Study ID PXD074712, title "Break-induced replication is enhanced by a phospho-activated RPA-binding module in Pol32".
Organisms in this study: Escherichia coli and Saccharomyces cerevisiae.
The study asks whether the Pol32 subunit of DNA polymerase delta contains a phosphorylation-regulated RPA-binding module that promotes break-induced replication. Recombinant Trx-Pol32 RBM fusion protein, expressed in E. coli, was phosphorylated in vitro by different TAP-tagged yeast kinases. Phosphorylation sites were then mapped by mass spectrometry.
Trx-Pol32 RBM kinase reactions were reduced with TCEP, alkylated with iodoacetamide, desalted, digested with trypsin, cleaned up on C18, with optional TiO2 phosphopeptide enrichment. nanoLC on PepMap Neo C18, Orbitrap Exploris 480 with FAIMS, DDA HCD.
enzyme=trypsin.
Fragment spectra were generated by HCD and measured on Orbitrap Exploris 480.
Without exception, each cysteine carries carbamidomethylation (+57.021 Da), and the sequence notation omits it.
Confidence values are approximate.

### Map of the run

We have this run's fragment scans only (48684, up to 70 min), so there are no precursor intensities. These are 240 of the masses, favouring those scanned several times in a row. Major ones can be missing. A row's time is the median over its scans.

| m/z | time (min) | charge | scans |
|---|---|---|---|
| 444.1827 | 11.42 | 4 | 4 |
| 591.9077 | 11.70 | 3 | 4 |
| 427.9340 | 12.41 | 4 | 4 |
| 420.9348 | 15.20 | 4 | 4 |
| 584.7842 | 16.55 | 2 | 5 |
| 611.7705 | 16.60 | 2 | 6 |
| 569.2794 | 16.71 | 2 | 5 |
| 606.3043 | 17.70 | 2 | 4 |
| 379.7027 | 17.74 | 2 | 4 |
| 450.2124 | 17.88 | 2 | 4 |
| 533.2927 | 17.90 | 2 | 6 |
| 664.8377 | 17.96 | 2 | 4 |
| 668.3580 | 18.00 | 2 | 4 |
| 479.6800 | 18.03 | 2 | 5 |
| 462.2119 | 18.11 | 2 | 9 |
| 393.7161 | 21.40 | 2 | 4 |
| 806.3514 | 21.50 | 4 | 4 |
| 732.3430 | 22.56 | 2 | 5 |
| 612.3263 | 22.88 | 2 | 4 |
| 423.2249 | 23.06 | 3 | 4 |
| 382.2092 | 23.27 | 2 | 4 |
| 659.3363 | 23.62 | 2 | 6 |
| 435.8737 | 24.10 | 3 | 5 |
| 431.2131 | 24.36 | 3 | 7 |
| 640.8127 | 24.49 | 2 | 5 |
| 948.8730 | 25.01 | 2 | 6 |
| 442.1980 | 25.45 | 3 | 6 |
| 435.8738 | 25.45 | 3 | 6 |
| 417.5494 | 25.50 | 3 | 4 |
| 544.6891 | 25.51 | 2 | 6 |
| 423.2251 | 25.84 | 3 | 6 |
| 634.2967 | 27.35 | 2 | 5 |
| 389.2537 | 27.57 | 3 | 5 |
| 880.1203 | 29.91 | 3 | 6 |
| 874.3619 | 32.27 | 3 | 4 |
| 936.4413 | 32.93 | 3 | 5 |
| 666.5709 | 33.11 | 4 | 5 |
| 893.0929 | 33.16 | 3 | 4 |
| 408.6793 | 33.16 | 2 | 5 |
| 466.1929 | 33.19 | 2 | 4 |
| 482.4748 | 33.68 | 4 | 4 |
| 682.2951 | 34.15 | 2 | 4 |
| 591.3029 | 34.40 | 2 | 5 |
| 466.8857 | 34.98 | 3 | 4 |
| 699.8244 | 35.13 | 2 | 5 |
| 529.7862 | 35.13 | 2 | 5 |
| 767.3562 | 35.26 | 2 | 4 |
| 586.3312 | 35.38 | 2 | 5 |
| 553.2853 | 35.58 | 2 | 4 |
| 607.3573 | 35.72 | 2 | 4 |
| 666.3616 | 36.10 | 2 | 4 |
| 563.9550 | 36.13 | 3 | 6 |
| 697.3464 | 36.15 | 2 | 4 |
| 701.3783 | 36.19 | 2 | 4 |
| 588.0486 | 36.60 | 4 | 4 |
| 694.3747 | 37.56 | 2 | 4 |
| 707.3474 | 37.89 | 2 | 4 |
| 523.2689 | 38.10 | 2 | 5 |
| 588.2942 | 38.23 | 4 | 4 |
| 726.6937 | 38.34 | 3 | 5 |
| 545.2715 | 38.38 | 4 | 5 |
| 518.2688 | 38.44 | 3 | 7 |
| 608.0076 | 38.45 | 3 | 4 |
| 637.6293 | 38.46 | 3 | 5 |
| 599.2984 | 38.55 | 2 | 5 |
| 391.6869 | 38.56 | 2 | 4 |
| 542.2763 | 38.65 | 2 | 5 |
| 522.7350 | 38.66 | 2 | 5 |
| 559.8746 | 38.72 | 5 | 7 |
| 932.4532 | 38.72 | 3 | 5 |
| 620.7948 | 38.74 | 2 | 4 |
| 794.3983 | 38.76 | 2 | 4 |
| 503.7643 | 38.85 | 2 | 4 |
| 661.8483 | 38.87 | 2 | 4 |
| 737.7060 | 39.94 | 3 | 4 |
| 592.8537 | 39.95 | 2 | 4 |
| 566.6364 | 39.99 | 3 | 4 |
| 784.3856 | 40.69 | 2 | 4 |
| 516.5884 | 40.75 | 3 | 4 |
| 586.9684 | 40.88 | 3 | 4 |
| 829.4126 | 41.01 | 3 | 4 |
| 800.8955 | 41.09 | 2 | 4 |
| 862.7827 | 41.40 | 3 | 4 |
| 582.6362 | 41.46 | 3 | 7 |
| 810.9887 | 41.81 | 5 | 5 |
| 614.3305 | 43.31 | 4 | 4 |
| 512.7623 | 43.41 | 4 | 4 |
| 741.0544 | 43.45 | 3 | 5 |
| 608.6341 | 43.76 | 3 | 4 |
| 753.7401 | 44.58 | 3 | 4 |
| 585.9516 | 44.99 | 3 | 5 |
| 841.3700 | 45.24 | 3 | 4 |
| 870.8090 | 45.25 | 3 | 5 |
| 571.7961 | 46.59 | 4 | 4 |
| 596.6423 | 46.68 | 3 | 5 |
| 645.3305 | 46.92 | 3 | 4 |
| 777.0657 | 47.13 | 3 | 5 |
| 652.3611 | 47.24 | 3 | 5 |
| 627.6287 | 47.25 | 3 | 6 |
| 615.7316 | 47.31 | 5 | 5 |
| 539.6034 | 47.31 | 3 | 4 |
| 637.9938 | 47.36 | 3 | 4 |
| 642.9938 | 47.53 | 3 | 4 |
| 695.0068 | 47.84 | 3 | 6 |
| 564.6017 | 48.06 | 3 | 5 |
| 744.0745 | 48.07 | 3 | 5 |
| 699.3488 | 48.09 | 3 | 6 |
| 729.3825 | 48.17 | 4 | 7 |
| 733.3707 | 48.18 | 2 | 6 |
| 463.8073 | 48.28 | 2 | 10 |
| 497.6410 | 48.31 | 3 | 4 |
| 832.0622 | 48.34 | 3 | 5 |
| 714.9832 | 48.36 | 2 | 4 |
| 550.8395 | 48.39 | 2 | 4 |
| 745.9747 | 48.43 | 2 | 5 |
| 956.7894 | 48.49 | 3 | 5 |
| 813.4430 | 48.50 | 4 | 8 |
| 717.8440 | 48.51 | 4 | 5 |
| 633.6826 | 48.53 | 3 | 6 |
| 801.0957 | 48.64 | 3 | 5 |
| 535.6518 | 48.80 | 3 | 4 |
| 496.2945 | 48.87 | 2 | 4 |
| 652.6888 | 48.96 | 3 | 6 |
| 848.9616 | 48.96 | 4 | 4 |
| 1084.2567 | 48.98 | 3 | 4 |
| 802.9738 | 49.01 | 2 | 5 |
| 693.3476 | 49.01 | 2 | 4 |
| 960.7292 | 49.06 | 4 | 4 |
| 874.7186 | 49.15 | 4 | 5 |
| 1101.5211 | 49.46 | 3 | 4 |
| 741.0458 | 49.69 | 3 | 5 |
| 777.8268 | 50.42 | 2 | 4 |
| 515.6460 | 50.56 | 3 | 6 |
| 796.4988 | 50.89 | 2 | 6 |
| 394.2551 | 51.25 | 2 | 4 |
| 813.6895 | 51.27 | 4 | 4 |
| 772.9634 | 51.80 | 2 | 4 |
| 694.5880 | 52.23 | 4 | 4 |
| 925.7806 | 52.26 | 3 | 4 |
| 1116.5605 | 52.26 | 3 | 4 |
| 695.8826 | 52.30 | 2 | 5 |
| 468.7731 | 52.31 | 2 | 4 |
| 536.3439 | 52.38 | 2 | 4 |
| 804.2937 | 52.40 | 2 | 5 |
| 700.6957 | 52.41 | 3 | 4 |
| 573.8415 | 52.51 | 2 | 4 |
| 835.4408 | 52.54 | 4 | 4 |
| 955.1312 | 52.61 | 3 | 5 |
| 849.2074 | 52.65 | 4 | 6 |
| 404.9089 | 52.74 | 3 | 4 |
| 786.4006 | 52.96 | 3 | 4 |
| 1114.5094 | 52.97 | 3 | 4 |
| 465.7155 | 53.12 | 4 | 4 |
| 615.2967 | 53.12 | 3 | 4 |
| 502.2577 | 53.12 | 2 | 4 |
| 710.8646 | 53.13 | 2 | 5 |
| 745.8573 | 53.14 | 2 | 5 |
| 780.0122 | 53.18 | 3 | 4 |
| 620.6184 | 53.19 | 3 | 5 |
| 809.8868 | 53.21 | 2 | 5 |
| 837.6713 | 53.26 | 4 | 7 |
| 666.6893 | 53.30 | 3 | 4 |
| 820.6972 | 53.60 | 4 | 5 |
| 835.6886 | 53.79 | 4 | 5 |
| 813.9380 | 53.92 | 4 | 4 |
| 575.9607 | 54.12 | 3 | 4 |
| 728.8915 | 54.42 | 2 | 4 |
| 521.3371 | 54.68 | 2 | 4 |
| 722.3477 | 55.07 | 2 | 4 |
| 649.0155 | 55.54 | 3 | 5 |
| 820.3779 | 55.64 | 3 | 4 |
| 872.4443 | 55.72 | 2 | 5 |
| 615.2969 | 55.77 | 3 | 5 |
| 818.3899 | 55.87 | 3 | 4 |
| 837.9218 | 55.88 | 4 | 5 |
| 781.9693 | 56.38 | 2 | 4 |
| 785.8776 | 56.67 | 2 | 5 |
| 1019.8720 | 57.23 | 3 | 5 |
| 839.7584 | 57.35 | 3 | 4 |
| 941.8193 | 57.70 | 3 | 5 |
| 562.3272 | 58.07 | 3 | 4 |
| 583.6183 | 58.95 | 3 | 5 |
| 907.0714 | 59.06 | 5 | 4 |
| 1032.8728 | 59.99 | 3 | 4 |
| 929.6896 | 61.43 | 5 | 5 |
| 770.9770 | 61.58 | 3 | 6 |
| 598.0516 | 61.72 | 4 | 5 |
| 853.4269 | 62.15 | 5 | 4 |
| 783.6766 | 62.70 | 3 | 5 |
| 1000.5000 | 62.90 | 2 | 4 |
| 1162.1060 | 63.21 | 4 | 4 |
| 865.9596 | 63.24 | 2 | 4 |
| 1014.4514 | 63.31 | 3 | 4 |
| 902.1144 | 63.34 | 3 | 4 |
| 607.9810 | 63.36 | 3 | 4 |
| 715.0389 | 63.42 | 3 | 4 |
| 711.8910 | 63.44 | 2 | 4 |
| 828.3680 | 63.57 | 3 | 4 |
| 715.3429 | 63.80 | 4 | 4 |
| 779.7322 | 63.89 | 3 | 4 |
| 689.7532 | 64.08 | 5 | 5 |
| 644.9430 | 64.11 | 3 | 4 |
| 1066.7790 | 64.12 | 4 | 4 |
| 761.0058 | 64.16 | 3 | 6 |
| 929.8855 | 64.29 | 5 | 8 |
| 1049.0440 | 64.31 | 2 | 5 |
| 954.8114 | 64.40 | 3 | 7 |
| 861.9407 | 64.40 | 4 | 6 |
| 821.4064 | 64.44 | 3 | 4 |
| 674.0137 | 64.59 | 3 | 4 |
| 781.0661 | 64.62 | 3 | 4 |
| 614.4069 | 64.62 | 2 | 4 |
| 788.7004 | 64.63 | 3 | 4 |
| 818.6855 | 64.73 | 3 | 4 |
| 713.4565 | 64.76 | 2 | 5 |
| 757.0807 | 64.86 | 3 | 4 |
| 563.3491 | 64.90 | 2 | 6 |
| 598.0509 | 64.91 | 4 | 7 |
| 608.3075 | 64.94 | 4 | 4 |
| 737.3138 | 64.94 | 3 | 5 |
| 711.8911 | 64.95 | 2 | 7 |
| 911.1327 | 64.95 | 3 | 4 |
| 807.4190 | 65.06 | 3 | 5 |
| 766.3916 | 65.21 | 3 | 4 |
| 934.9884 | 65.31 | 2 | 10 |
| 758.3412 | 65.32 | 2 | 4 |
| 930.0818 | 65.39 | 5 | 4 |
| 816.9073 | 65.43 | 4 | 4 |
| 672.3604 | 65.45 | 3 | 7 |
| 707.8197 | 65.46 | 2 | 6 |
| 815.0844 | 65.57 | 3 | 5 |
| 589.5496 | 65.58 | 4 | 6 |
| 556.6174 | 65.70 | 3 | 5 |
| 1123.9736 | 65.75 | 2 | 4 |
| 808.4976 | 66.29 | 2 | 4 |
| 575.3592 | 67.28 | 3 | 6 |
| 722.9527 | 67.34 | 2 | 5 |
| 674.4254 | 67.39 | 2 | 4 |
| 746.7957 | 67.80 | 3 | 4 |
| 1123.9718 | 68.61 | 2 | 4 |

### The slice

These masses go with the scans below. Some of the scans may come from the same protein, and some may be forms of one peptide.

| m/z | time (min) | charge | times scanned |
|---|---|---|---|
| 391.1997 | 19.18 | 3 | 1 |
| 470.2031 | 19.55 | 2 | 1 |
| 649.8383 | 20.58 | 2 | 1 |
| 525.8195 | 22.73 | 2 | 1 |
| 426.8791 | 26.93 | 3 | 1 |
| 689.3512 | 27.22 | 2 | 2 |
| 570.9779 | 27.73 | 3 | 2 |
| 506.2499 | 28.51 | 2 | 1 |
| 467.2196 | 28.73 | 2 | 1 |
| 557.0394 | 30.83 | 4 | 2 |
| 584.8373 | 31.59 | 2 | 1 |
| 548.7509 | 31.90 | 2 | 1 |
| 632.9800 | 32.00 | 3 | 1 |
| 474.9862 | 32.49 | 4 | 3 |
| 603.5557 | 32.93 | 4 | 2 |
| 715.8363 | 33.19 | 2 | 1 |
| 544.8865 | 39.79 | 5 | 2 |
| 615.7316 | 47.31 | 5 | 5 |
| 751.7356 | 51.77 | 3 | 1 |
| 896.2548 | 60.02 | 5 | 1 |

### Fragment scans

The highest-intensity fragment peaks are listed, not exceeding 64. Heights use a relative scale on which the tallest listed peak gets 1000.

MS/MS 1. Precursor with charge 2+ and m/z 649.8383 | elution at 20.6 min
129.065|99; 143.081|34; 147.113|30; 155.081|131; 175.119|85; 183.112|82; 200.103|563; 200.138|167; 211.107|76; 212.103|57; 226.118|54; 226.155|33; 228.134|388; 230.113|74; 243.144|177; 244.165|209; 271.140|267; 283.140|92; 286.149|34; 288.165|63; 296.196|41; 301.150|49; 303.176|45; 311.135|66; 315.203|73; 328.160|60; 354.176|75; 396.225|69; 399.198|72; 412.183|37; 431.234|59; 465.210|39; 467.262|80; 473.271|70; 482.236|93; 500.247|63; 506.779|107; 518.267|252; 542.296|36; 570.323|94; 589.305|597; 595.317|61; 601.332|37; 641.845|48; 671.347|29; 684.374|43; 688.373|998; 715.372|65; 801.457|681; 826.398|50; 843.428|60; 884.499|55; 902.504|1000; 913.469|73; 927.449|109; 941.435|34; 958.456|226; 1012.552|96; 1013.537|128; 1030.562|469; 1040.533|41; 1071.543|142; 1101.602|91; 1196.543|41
Matched peaks:
147.113: y1
200.138: a2
211.107: b2-17
226.155: y2-18
228.134: b2
244.165: y2
315.203: y3
473.271: y5
601.332: y6
715.372: y7
826.398: b7
843.428: y8
941.435: y9-17
958.456: y9
1071.543: y10
Peptide matches:
- LNIDQNQGTAPK (prob. 0.75)

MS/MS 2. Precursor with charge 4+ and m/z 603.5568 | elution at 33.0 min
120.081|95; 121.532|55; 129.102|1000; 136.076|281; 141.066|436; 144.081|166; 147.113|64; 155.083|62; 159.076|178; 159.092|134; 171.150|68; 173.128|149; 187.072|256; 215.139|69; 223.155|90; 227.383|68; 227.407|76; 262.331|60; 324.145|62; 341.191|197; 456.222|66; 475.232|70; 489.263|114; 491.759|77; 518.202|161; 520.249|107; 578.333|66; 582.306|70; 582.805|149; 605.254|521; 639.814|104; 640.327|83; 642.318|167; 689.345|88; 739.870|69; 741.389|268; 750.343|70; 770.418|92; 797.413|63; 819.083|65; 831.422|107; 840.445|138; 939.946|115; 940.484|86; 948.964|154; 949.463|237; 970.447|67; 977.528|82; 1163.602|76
Matched peaks:
129.102: y1-18
136.076: Y immonium
147.113: y1
159.076: a2
159.092: W immonium
187.072: b2
341.191: y3
456.222: y4
489.263: y9(2+)
582.306: y10(2+)
639.814: y11(2+)
642.318: y6
689.345: y12(2+)
739.870: y13(2+)
741.389: y7
770.418: b8
840.445: y8
939.946: y17-18(2+)
948.964: y17(2+)
949.463: y17(2+) 13C
977.528: y9
1163.602: y10
Peptide matches:
- ADSLKPGTYTVDWHVVSVDGHK (prob. 0.99)
From: Protein YobA (yobA, P0AA57)

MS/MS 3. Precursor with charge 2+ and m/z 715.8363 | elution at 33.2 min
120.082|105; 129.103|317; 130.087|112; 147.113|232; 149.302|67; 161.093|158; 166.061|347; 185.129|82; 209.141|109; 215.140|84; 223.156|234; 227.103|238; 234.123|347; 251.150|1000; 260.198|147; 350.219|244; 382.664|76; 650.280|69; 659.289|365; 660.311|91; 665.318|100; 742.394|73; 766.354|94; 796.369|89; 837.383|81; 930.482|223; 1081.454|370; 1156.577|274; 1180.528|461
Matched peaks:
129.103: y1-18
130.087: y1-17
147.113: y1
223.156: a2
251.150: b2
260.198: y2
350.219: b3
650.280: y11-18(2+)
659.289: y11(2+)
665.318: b6
766.354: y6
796.369: b7
837.383: y7
1081.454: y9
1180.528: y10
Peptide matches:
- LHVDEAMMDEIK (prob. 0.99)
From: Signal recognition particle protein (ffh, P0AGD9)

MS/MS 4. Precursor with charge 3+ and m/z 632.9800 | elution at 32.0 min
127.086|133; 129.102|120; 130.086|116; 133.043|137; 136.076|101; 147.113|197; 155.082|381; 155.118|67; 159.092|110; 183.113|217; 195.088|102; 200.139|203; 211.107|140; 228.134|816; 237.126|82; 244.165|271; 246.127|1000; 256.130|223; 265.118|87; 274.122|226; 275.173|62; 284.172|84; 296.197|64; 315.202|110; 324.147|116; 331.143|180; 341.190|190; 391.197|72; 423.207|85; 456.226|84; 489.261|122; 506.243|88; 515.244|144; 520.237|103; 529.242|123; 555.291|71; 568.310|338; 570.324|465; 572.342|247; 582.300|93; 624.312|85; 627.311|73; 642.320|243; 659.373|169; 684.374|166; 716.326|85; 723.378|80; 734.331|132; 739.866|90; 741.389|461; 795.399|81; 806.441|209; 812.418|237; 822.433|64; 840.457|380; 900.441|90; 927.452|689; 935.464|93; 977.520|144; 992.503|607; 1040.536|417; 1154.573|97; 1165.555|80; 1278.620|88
Against scan 2, this peptide measures about 514.28 Da lighter. The peaks in common include that scan's y4, y6, y7, y8, y9, y9(2+), y10(2+) and y13(2+).
Matched peaks:
127.086: a2
129.102: y1-18
130.086: y1-17
136.076: Y immonium
147.113: y1
155.082: b2
159.092: W immonium
228.134: a3
256.130: b3
284.172: y2
341.190: y3
456.226: y4
489.261: y9(2+)
520.237: b5
529.242: b9(2+)
555.291: y5
582.300: y10(2+)
624.312: y6-18
627.311: precursor-17(3+)
642.320: y6
716.326: b7-18
723.378: y7-18
734.331: b7
739.866: y13(2+)
741.389: y7
840.457: y8
900.441: y16(2+)
977.520: y9
1278.620: y11
Peptide matches:
- PGTYTVDWHVVSVDGHK (prob. 0.99)
From: Protein YobA (yobA, P0AA57)

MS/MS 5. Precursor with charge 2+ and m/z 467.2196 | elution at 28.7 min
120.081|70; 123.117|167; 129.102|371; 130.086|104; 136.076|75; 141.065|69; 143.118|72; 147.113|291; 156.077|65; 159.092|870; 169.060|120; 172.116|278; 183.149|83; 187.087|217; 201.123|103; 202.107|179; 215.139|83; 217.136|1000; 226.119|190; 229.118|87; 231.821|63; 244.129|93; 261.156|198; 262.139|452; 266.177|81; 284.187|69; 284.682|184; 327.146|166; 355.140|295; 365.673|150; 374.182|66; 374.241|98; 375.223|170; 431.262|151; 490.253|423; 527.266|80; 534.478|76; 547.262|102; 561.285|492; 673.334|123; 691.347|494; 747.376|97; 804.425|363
Matched peaks:
129.102: y1-18
130.086: y1-17
147.113: y1
159.092: W immonium
169.060: b2-18
201.123: internal-DI-28
229.118: internal-DI
244.129: y2-18
262.139: y2
355.140: b3-18
365.673: y6-17(2+)
374.182: y6(2+)
375.223: y3
490.253: y4
561.285: y5
747.376: y6
Peptide matches:
- EGWADIDK (prob. 0.99)
From: RNA 2'-phosphotransferase (kptA, P39380)

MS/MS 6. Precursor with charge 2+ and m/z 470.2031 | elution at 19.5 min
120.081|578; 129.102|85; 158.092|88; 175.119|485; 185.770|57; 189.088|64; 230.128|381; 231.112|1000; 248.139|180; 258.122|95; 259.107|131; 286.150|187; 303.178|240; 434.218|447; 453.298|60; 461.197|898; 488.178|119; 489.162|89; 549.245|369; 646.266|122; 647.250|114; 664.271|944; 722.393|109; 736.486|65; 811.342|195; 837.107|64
Matched peaks:
120.081: F immonium
158.092: y1-17
175.119: y1
248.139: a2
258.122: b2-18
259.107: b2-17
286.150: y2-17
303.178: y2
434.218: y3
461.197: precursor-18(2+)
488.178: b4-18
489.162: b4-17
549.245: y4
646.266: y5-18
647.250: y5-17
664.271: y5
811.342: y6
Peptide matches:
- QFDDMQR (prob. 0.99)
From: Signal recognition particle protein (ffh, P0AGD9)

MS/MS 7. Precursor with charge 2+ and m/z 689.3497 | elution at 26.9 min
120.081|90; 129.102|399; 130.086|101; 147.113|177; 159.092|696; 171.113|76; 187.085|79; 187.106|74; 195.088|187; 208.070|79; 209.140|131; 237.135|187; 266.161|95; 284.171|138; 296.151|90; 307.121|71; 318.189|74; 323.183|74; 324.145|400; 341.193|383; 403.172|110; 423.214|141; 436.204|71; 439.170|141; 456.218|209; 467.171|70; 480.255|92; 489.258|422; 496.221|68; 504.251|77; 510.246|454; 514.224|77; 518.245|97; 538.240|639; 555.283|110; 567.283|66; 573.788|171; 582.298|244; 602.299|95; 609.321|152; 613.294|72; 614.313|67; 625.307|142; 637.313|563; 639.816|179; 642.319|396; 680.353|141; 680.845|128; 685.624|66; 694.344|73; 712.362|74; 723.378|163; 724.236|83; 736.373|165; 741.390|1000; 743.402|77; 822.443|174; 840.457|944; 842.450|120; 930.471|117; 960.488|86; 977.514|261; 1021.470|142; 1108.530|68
Compared with scan 4, this peptide measures about 519.23 Da lighter. The peaks in common include that scan's y4, y5, y6, y7, y8, y9, y9(2+) and y10(2+).
Matched peaks:
129.102: y1-18
130.086: y1-17
147.113: y1
159.092: W immonium
187.106: a2
195.088: internal-GH
209.140: internal-HV-28
237.135: internal-HV
266.161: y2-18
284.171: y2
296.151: internal-WH-28
323.183: y3-18
324.145: internal-WH
341.193: y3
423.214: internal-WHV
439.170: internal-DWH
456.218: y4
480.255: y9-18(2+)
489.258: y9(2+)
510.246: b9-18(2+)
538.240: b4
555.283: y5
573.788: y10-17(2+)
582.298: y10(2+)
637.313: b5
639.816: y11(2+)
642.319: y6
680.353: precursor-18(2+)
680.845: precursor-17(2+)
723.378: y7-18
736.373: b6
741.390: y7
822.443: y8-18
840.457: y8
960.488: y9-17
977.514: y9
Peptide matches:
- VDWHVVSVDGHK (prob. 0.99)
From: Protein YobA (yobA, P0AA57)

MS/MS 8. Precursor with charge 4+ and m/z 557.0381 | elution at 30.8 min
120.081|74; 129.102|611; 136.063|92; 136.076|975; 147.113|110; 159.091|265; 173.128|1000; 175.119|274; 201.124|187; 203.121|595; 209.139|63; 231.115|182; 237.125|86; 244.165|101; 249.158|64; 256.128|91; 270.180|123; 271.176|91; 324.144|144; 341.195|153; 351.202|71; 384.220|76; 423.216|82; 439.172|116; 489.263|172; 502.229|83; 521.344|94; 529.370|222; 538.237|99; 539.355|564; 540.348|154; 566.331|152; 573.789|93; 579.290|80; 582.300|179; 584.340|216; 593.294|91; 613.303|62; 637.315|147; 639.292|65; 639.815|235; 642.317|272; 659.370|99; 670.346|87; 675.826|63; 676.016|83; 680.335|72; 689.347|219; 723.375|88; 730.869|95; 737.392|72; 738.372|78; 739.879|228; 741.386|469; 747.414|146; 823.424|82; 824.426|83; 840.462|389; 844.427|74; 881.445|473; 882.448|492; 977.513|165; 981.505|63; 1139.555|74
Against scan 2, this peptide measures about 186.07 Da lighter. Recurring here: that scan's y7, y8, y9, y9(2+), y10(2+), y11(2+), y12(2+) and y13(2+). Shifted by that mass: that scan's b8 to 584.340 (b6 here).
Matched peaks:
129.102: y1-18
136.076: Y immonium
147.113: y1
159.091: W immonium
173.128: a2
201.124: b2
256.128: internal-PGT
324.144: internal-WH
341.195: y3
423.216: internal-WHV
439.172: internal-DWH
489.263: y9(2+)
502.229: internal-TVDW
538.237: internal-VDWH
566.331: b6-18
573.789: y10-17(2+)
582.300: y10(2+)
584.340: b6
639.815: y11(2+)
642.317: y6
680.335: y12-18(2+)
689.347: y12(2+)
723.375: y7-18
730.869: y13-18(2+)
739.879: y13(2+)
741.386: y7
747.414: b7
823.424: y8-17
824.426: y8-17 13C
840.462: y8
977.513: y9
Peptide matches:
- SLKPGTYTVDWHVVSVDGHK (prob. 0.99)
From: Protein YobA (yobA, P0AA57)

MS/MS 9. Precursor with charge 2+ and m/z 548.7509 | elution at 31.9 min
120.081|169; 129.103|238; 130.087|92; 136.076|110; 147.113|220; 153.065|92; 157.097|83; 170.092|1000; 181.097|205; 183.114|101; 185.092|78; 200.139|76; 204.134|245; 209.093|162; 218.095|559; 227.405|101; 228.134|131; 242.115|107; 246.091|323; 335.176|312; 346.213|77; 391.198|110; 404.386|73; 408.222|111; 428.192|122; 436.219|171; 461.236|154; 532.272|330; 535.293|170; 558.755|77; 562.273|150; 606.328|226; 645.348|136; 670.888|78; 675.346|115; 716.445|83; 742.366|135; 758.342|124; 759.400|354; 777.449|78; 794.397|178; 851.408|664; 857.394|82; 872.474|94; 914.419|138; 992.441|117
Matched peaks:
129.103: y1-18
130.087: y1-17
147.113: y1
204.134: y2
218.095: a2
246.091: b2
335.176: y3
535.293: y5
606.328: y6
794.397: y8
851.408: y9
Peptide matches:
- NMGGMASLMGK (prob. 0.99)
From: Signal recognition particle protein (ffh, P0AGD9)

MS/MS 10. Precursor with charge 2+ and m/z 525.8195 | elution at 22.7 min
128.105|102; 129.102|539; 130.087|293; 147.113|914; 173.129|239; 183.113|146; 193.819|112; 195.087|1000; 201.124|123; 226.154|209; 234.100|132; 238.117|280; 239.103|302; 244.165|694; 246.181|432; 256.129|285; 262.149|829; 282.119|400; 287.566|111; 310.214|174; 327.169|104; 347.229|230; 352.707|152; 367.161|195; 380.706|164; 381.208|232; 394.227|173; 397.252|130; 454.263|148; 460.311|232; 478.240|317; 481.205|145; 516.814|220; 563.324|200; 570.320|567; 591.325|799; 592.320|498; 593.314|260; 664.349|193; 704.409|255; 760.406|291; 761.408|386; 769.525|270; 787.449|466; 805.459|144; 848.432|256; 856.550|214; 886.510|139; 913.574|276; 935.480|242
Matched peaks:
129.102: y1-18
130.087: y1-17
147.113: y1
173.129: internal-TV-28
183.113: internal-TV-18
195.087: b2
201.124: internal-TV
246.181: y2
282.119: b3
310.214: internal-PVI
347.229: y3
352.707: b7(2+)
394.227: b8-18(2+)
460.311: y4
478.240: b5
516.814: precursor-18(2+)
591.325: b6
704.409: b7
769.525: y7
787.449: b8-18
805.459: b8
856.550: y8
886.510: b9-18
913.574: y9
Peptide matches:
- HGSPVILTVK (prob. 0.99)
From: RNA 2'-phosphotransferase (kptA, P39380)

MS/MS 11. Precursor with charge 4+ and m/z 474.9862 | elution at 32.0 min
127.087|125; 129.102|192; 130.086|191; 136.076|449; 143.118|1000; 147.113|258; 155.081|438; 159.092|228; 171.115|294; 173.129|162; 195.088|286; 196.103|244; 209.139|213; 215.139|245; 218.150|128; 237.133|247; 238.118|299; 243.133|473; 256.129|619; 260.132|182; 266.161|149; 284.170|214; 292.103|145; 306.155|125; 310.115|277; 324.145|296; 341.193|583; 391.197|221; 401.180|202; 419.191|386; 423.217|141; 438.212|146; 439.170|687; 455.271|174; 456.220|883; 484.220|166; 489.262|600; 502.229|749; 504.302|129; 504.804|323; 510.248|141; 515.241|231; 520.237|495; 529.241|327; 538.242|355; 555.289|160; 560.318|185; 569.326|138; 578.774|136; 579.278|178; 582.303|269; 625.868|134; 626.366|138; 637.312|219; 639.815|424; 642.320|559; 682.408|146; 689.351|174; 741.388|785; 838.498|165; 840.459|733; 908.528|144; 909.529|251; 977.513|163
Same neutral mass as scan 4, in a different charge state and at about the same time. Recurring here: that scan's y4, y5, y6, y7, y8, y9, y9(2+) and y10(2+).
Matched peaks:
127.087: a2
129.102: y1-18
130.086: y1-17
136.076: Y immonium
147.113: y1
155.081: b2
159.092: W immonium
195.088: internal-GH
209.139: internal-HV-28
237.133: internal-HV
238.118: b3-18
256.129: b3
266.161: y2-18
284.170: y2
310.115: internal-DGH
324.145: internal-WH
341.193: y3
391.197: a4
401.180: b4-18
419.191: b4
423.217: internal-WHV
438.212: y4-18
439.170: internal-DWH
456.220: y4
489.262: y9(2+)
502.229: b5-18
520.237: b5
529.241: b9(2+)
538.242: internal-VDWH
555.289: y5
578.774: b10(2+)
579.278: b10(2+) 13C
582.303: y10(2+)
639.815: y11(2+)
642.320: y6
689.351: y12(2+)
741.388: y7
840.459: y8
977.513: y9
Peptide matches:
- PGTYTVDWHVVSVDGHK (prob. 0.99)
From: Protein YobA (yobA, P0AA57)

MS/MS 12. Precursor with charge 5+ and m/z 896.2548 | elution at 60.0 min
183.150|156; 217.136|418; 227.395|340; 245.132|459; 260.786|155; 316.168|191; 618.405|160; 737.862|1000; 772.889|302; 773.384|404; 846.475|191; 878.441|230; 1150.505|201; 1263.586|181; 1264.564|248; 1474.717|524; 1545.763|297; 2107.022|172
Matched peaks: -
Peptide matches: no peptide assigned

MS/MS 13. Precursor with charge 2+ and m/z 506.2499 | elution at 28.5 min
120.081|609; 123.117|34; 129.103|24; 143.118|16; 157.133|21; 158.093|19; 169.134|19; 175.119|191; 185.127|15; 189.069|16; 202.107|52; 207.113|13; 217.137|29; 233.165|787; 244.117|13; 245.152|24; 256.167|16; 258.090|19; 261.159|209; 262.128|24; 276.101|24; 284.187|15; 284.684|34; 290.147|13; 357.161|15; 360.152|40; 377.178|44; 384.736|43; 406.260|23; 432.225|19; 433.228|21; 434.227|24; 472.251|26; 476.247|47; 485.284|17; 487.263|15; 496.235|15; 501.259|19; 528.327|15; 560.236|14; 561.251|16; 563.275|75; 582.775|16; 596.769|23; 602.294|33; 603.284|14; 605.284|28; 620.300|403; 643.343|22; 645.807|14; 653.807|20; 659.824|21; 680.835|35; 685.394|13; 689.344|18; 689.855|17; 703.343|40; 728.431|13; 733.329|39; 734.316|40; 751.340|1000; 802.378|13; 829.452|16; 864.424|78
Matched peaks:
120.081: F immonium
158.093: y1-17
175.119: y1
189.069: internal-MG
233.165: a2
258.090: internal-MGS-18
261.159: b2
276.101: internal-MGS
290.147: y2
360.152: y3-17
377.178: y3
476.247: y4
563.275: y5
602.294: y6-18
620.300: y6
733.329: y7-18
734.316: y7-17
751.340: y7
864.424: y8
Peptide matches:
- FIMGSVSDR (prob. 0.99)
From: Glycerol-3-phosphate transporter (glpT, P08194)

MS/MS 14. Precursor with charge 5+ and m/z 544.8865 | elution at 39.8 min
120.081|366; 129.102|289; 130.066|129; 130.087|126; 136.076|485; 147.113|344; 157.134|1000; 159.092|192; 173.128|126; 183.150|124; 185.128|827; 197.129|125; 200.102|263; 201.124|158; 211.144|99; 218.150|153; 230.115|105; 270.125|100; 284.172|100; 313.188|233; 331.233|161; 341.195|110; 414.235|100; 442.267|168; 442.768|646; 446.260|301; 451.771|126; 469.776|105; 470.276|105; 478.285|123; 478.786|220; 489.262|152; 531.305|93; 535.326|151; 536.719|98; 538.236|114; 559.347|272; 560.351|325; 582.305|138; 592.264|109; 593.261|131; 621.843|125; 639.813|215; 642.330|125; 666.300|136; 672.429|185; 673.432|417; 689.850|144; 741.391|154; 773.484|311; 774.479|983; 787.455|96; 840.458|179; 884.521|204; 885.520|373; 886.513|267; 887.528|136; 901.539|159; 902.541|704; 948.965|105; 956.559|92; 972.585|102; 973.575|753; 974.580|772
Compared with scan 2, this peptide measures about 309.20 Da heavier. The peaks in common include that scan's y3, y6, y7, y8, y9(2+), y10(2+), y11(2+) and y17(2+).
Matched peaks:
129.102: y1-18
130.087: y1-17
136.076: Y immonium
147.113: y1
159.092: W immonium
197.129: b2
284.172: y2
341.195: y3
489.262: y9(2+)
531.305: b11-18(2+)
582.305: y10(2+)
621.843: b12(2+)
639.813: y11(2+)
642.330: y6
741.391: y7
840.458: y8
948.965: y17(2+)
Peptide matches:
- VPLADSLKPGTYTVDWHVVSVDGHK (prob. 0.99)
From: Protein YobA (yobA, P0AA57)

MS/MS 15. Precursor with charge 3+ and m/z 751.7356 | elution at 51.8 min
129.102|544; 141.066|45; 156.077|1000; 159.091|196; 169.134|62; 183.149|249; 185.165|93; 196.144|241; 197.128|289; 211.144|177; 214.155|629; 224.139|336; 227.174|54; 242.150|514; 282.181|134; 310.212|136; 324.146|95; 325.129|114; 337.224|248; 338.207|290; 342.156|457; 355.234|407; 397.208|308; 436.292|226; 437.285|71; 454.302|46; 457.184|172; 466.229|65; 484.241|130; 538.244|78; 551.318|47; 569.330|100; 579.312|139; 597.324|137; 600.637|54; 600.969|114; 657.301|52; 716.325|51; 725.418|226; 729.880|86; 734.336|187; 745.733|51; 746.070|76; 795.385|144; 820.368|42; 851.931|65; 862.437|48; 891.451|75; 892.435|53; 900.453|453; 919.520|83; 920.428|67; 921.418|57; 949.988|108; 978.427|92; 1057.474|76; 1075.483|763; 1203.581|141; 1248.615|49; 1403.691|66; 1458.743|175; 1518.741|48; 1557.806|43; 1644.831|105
Matched peaks:
156.077: y1
159.091: W immonium
169.134: internal-VP-28
183.149: internal-PL-28
197.128: internal-VP
211.144: internal-PL
214.155: a2
224.139: b2-18
227.174: internal-LI
242.150: b2
282.181: internal-PLA
310.212: internal-IVP
324.146: y2-18
337.224: b3-18
338.207: b3-17
342.156: y2
355.234: b3
397.208: internal-PLAD
436.292: b4-18
454.302: b4
457.184: y3
484.241: internal-PLADS
538.244: y9(2+)
597.324: internal-PLADSL
657.301: y5
745.733: precursor-18(3+)
746.070: precursor-17(3+)
795.385: y14(2+)
820.368: y6
851.931: y15(2+)
891.451: y16-18(2+)
900.453: y16(2+)
919.520: b9-18
921.418: y7
949.988: y17(2+)
978.427: y8
1057.474: y9-18
1075.483: y9
1203.581: y10
1403.691: y12
1518.741: y13
Peptide matches:
- QLIVPLADSLKPGTYTVDWH (prob. 0.99)
From: Protein YobA (yobA, P0AA57)

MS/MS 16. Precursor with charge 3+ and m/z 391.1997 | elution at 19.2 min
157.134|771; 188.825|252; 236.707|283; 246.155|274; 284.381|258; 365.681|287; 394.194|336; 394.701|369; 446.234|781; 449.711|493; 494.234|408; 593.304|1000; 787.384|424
Matched peaks:
157.134: a2
246.155: y2
365.681: y6(2+)
394.194: y7(2+)
446.234: y4
449.711: y8-18(2+)
494.234: y9(2+)
593.304: y5
787.384: y7
Peptide matches:
- LAAEGHFAEAR (prob. 0.99)
From: 4-hydroxy-tetrahydrodipicolinate synthase (dapA, P63944)

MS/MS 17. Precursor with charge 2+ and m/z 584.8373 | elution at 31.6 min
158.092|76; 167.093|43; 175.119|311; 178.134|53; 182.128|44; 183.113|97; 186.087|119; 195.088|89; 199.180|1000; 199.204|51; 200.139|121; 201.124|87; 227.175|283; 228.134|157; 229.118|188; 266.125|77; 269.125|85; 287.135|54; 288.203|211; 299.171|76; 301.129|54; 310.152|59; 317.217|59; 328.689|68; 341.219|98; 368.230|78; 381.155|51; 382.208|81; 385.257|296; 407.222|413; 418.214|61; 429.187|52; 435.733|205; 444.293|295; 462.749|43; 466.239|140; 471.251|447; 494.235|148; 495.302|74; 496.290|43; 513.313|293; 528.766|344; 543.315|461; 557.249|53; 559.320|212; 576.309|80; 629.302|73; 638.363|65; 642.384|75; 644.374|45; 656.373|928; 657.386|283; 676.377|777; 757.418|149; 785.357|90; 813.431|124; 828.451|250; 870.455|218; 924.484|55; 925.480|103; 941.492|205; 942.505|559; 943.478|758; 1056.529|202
Matched peaks:
158.092: y1-17
175.119: y1
186.087: internal-NA
199.180: a2
200.139: internal-LN-28
227.175: b2
228.134: internal-LN
269.125: internal-NAT-18
287.135: internal-NAT
288.203: y2
299.171: internal-LNA
328.689: y6(2+)
341.219: b3
444.293: y4
462.749: y9-18(2+)
559.320: y5
656.373: y6
757.418: y7
828.451: y8
924.484: y9-18
925.480: y9-17
942.505: y9
Peptide matches:
- LLNATPN[+0.9840]GVIR (prob. 0.99)
From: Cytosol non-specific dipeptidase (pepD, P15288)

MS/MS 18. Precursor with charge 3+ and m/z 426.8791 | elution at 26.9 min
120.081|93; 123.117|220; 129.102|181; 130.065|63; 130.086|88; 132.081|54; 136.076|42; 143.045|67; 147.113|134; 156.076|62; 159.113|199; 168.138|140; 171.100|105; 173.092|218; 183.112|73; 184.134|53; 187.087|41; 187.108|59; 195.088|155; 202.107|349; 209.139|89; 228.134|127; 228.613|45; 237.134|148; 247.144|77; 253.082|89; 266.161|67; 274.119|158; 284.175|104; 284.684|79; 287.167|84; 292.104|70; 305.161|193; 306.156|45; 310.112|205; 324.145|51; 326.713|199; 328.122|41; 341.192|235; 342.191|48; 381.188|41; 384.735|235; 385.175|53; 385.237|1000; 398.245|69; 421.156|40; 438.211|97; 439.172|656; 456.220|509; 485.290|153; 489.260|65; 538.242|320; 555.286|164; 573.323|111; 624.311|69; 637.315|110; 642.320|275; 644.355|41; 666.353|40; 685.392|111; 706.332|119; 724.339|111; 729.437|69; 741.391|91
Compared with scan 7, the neutral mass is about 99.07 Da lighter. Recurring here: that scan's y1, y2, y3, y4, y5, y6, y7 and y9(2+). Shifted by that mass: that scan's b4 to 439.172 (b3 here), b5 to 538.242 (b4 here), b6 to 637.315 (b5 here).
Matched peaks:
129.102: y1-18
130.086: y1-17
147.113: y1
171.100: y3(2+)
228.613: y4(2+)
266.161: y2-18
274.119: a2
284.175: y2
310.112: internal-DGH
341.192: y3
421.156: b3-18
438.211: y4-18
439.172: b3
456.220: y4
489.260: y9(2+)
538.242: b4
555.286: y5
624.311: y6-18
637.315: b5
642.320: y6
706.332: b6-18
724.339: b6
741.391: y7
Peptide matches:
- DWHVVSVDGHK (prob. 0.99)
From: Protein YobA (yobA, P0AA57)

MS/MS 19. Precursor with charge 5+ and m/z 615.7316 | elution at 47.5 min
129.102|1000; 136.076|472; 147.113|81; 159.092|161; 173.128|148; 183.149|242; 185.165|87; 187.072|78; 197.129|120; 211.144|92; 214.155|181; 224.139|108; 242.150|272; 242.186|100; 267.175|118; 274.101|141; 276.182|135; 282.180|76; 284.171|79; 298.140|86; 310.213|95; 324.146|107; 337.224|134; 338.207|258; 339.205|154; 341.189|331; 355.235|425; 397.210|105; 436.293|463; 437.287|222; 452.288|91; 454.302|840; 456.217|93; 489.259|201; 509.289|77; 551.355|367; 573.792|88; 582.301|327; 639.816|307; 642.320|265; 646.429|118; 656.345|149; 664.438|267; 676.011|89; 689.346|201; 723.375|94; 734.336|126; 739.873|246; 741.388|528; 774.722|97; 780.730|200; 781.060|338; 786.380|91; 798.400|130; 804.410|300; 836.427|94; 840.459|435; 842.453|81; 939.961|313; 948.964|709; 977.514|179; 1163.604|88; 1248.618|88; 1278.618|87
Relative to scan 14, the neutral mass is about 354.23 Da heavier. The peaks in common include that scan's y3, y6, y7, y8, y9(2+), y10(2+), y11(2+) and y17(2+). Shifted by that mass: that scan's b2 to 551.355 (b5 here).
Matched peaks:
129.102: y1-18
136.076: Y immonium
147.113: y1
159.092: W immonium
183.149: internal-PL-28
187.072: internal-AD
197.129: internal-VP
211.144: internal-PL
214.155: a2
224.139: b2-18
242.150: b2
242.186: internal-LK
274.101: internal-ADS
282.180: internal-PLA
284.171: y2
310.213: internal-IVP
324.146: internal-WH
337.224: b3-18
338.207: b3-17
341.189: y3
355.235: b3
397.210: internal-PLAD
436.293: b4-18
454.302: b4
456.217: y4
489.259: y9(2+)
551.355: b5
573.792: y10-17(2+)
582.301: y10(2+)
639.816: y11(2+)
642.320: y6
646.429: b6-18
664.438: b6
689.346: y12(2+)
723.375: y7-18
739.873: y13(2+)
741.388: y7
780.730: y21(3+)
781.060: y21(3+) 13C
804.410: y22(3+)
840.459: y8
939.961: y17-18(2+)
948.964: y17(2+)
977.514: y9
1163.604: y10
1278.618: y11
Peptide matches:
- QLIVPLADSLKPGTYTVDWHVVSVDGHK (prob. 0.99)
From: Protein YobA (yobA, P0AA57)

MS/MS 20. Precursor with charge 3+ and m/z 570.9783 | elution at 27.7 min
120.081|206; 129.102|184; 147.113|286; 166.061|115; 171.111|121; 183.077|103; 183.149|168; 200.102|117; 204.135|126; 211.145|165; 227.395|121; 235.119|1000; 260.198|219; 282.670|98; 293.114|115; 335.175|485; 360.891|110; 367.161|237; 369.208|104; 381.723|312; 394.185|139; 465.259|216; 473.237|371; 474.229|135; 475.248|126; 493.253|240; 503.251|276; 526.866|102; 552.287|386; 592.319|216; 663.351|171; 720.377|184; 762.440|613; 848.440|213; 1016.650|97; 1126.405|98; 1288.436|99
Matched peaks:
129.102: y1-18
147.113: y1
183.077: b2-17
200.102: b2
260.198: y2
381.723: y6(2+)
394.185: b4
465.259: a5
475.248: b10(2+)
493.253: b5
503.251: internal-PLYE
592.319: b6
663.351: b7
720.377: b8
762.440: y6
848.440: b9
Peptide matches:
- AQGHVVAGQTPLYEIK (prob. 0.99)
From: PTS N-acetyl glucosamine transporter subunit IIABC (AU473_23190, A0AAN1E564)

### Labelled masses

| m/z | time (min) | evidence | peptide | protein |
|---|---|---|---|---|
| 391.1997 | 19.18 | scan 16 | LAAEGHFAEAR | dapA |
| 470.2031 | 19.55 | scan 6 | QFDDMQR | ffh |
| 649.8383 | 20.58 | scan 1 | LNIDQNQGTAPK (uncertain) | - |
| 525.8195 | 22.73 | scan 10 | HGSPVILTVK | kptA |
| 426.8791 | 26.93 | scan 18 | DWHVVSVDGHK | yobA |
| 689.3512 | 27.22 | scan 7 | VDWHVVSVDGHK | yobA |
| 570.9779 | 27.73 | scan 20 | AQGHVVAGQTPLYEIK | PTS N-acetyl glucosamine transporter subunit IIABC (A0AAN1E564) |
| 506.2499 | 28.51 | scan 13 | FIMGSVSDR | glpT |
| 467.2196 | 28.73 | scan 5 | EGWADIDK | kptA |
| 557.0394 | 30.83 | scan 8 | SLKPGTYTVDWHVVSVDGHK | yobA |
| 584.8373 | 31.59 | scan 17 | LLNATPN[+0.9840]GVIR | pepD |
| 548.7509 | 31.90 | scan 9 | NMGGMASLMGK | ffh |
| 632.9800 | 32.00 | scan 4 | PGTYTVDWHVVSVDGHK | yobA |
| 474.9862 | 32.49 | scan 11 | PGTYTVDWHVVSVDGHK | yobA |
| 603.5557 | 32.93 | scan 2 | ADSLKPGTYTVDWHVVSVDGHK | yobA |
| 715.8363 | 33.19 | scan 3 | LHVDEAMMDEIK | ffh |
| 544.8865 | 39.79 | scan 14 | VPLADSLKPGTYTVDWHVVSVDGHK | yobA |
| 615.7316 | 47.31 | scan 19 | QLIVPLADSLKPGTYTVDWHVVSVDGHK | yobA |
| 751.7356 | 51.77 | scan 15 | QLIVPLADSLKPGTYTVDWH | yobA |
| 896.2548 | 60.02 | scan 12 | no label | - |

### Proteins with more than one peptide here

- Scans 2, 4, 7, 8, 11, 14, 15, 18 and 19: 8 peptides of Protein YobA (yobA, P0AA57). These scans cover residues 87-114 of its 124 residues.
- Scans 3, 6 and 9: 3 peptides of Signal recognition particle protein (ffh, P0AGD9). These scans cover residues 195-206, 343-353 and 419-425 of its 453 residues.
- Scans 5 and 10: 2 peptides of RNA 2'-phosphotransferase (kptA, P39380). These scans cover residues 34-41 and 144-153 of its 184 residues.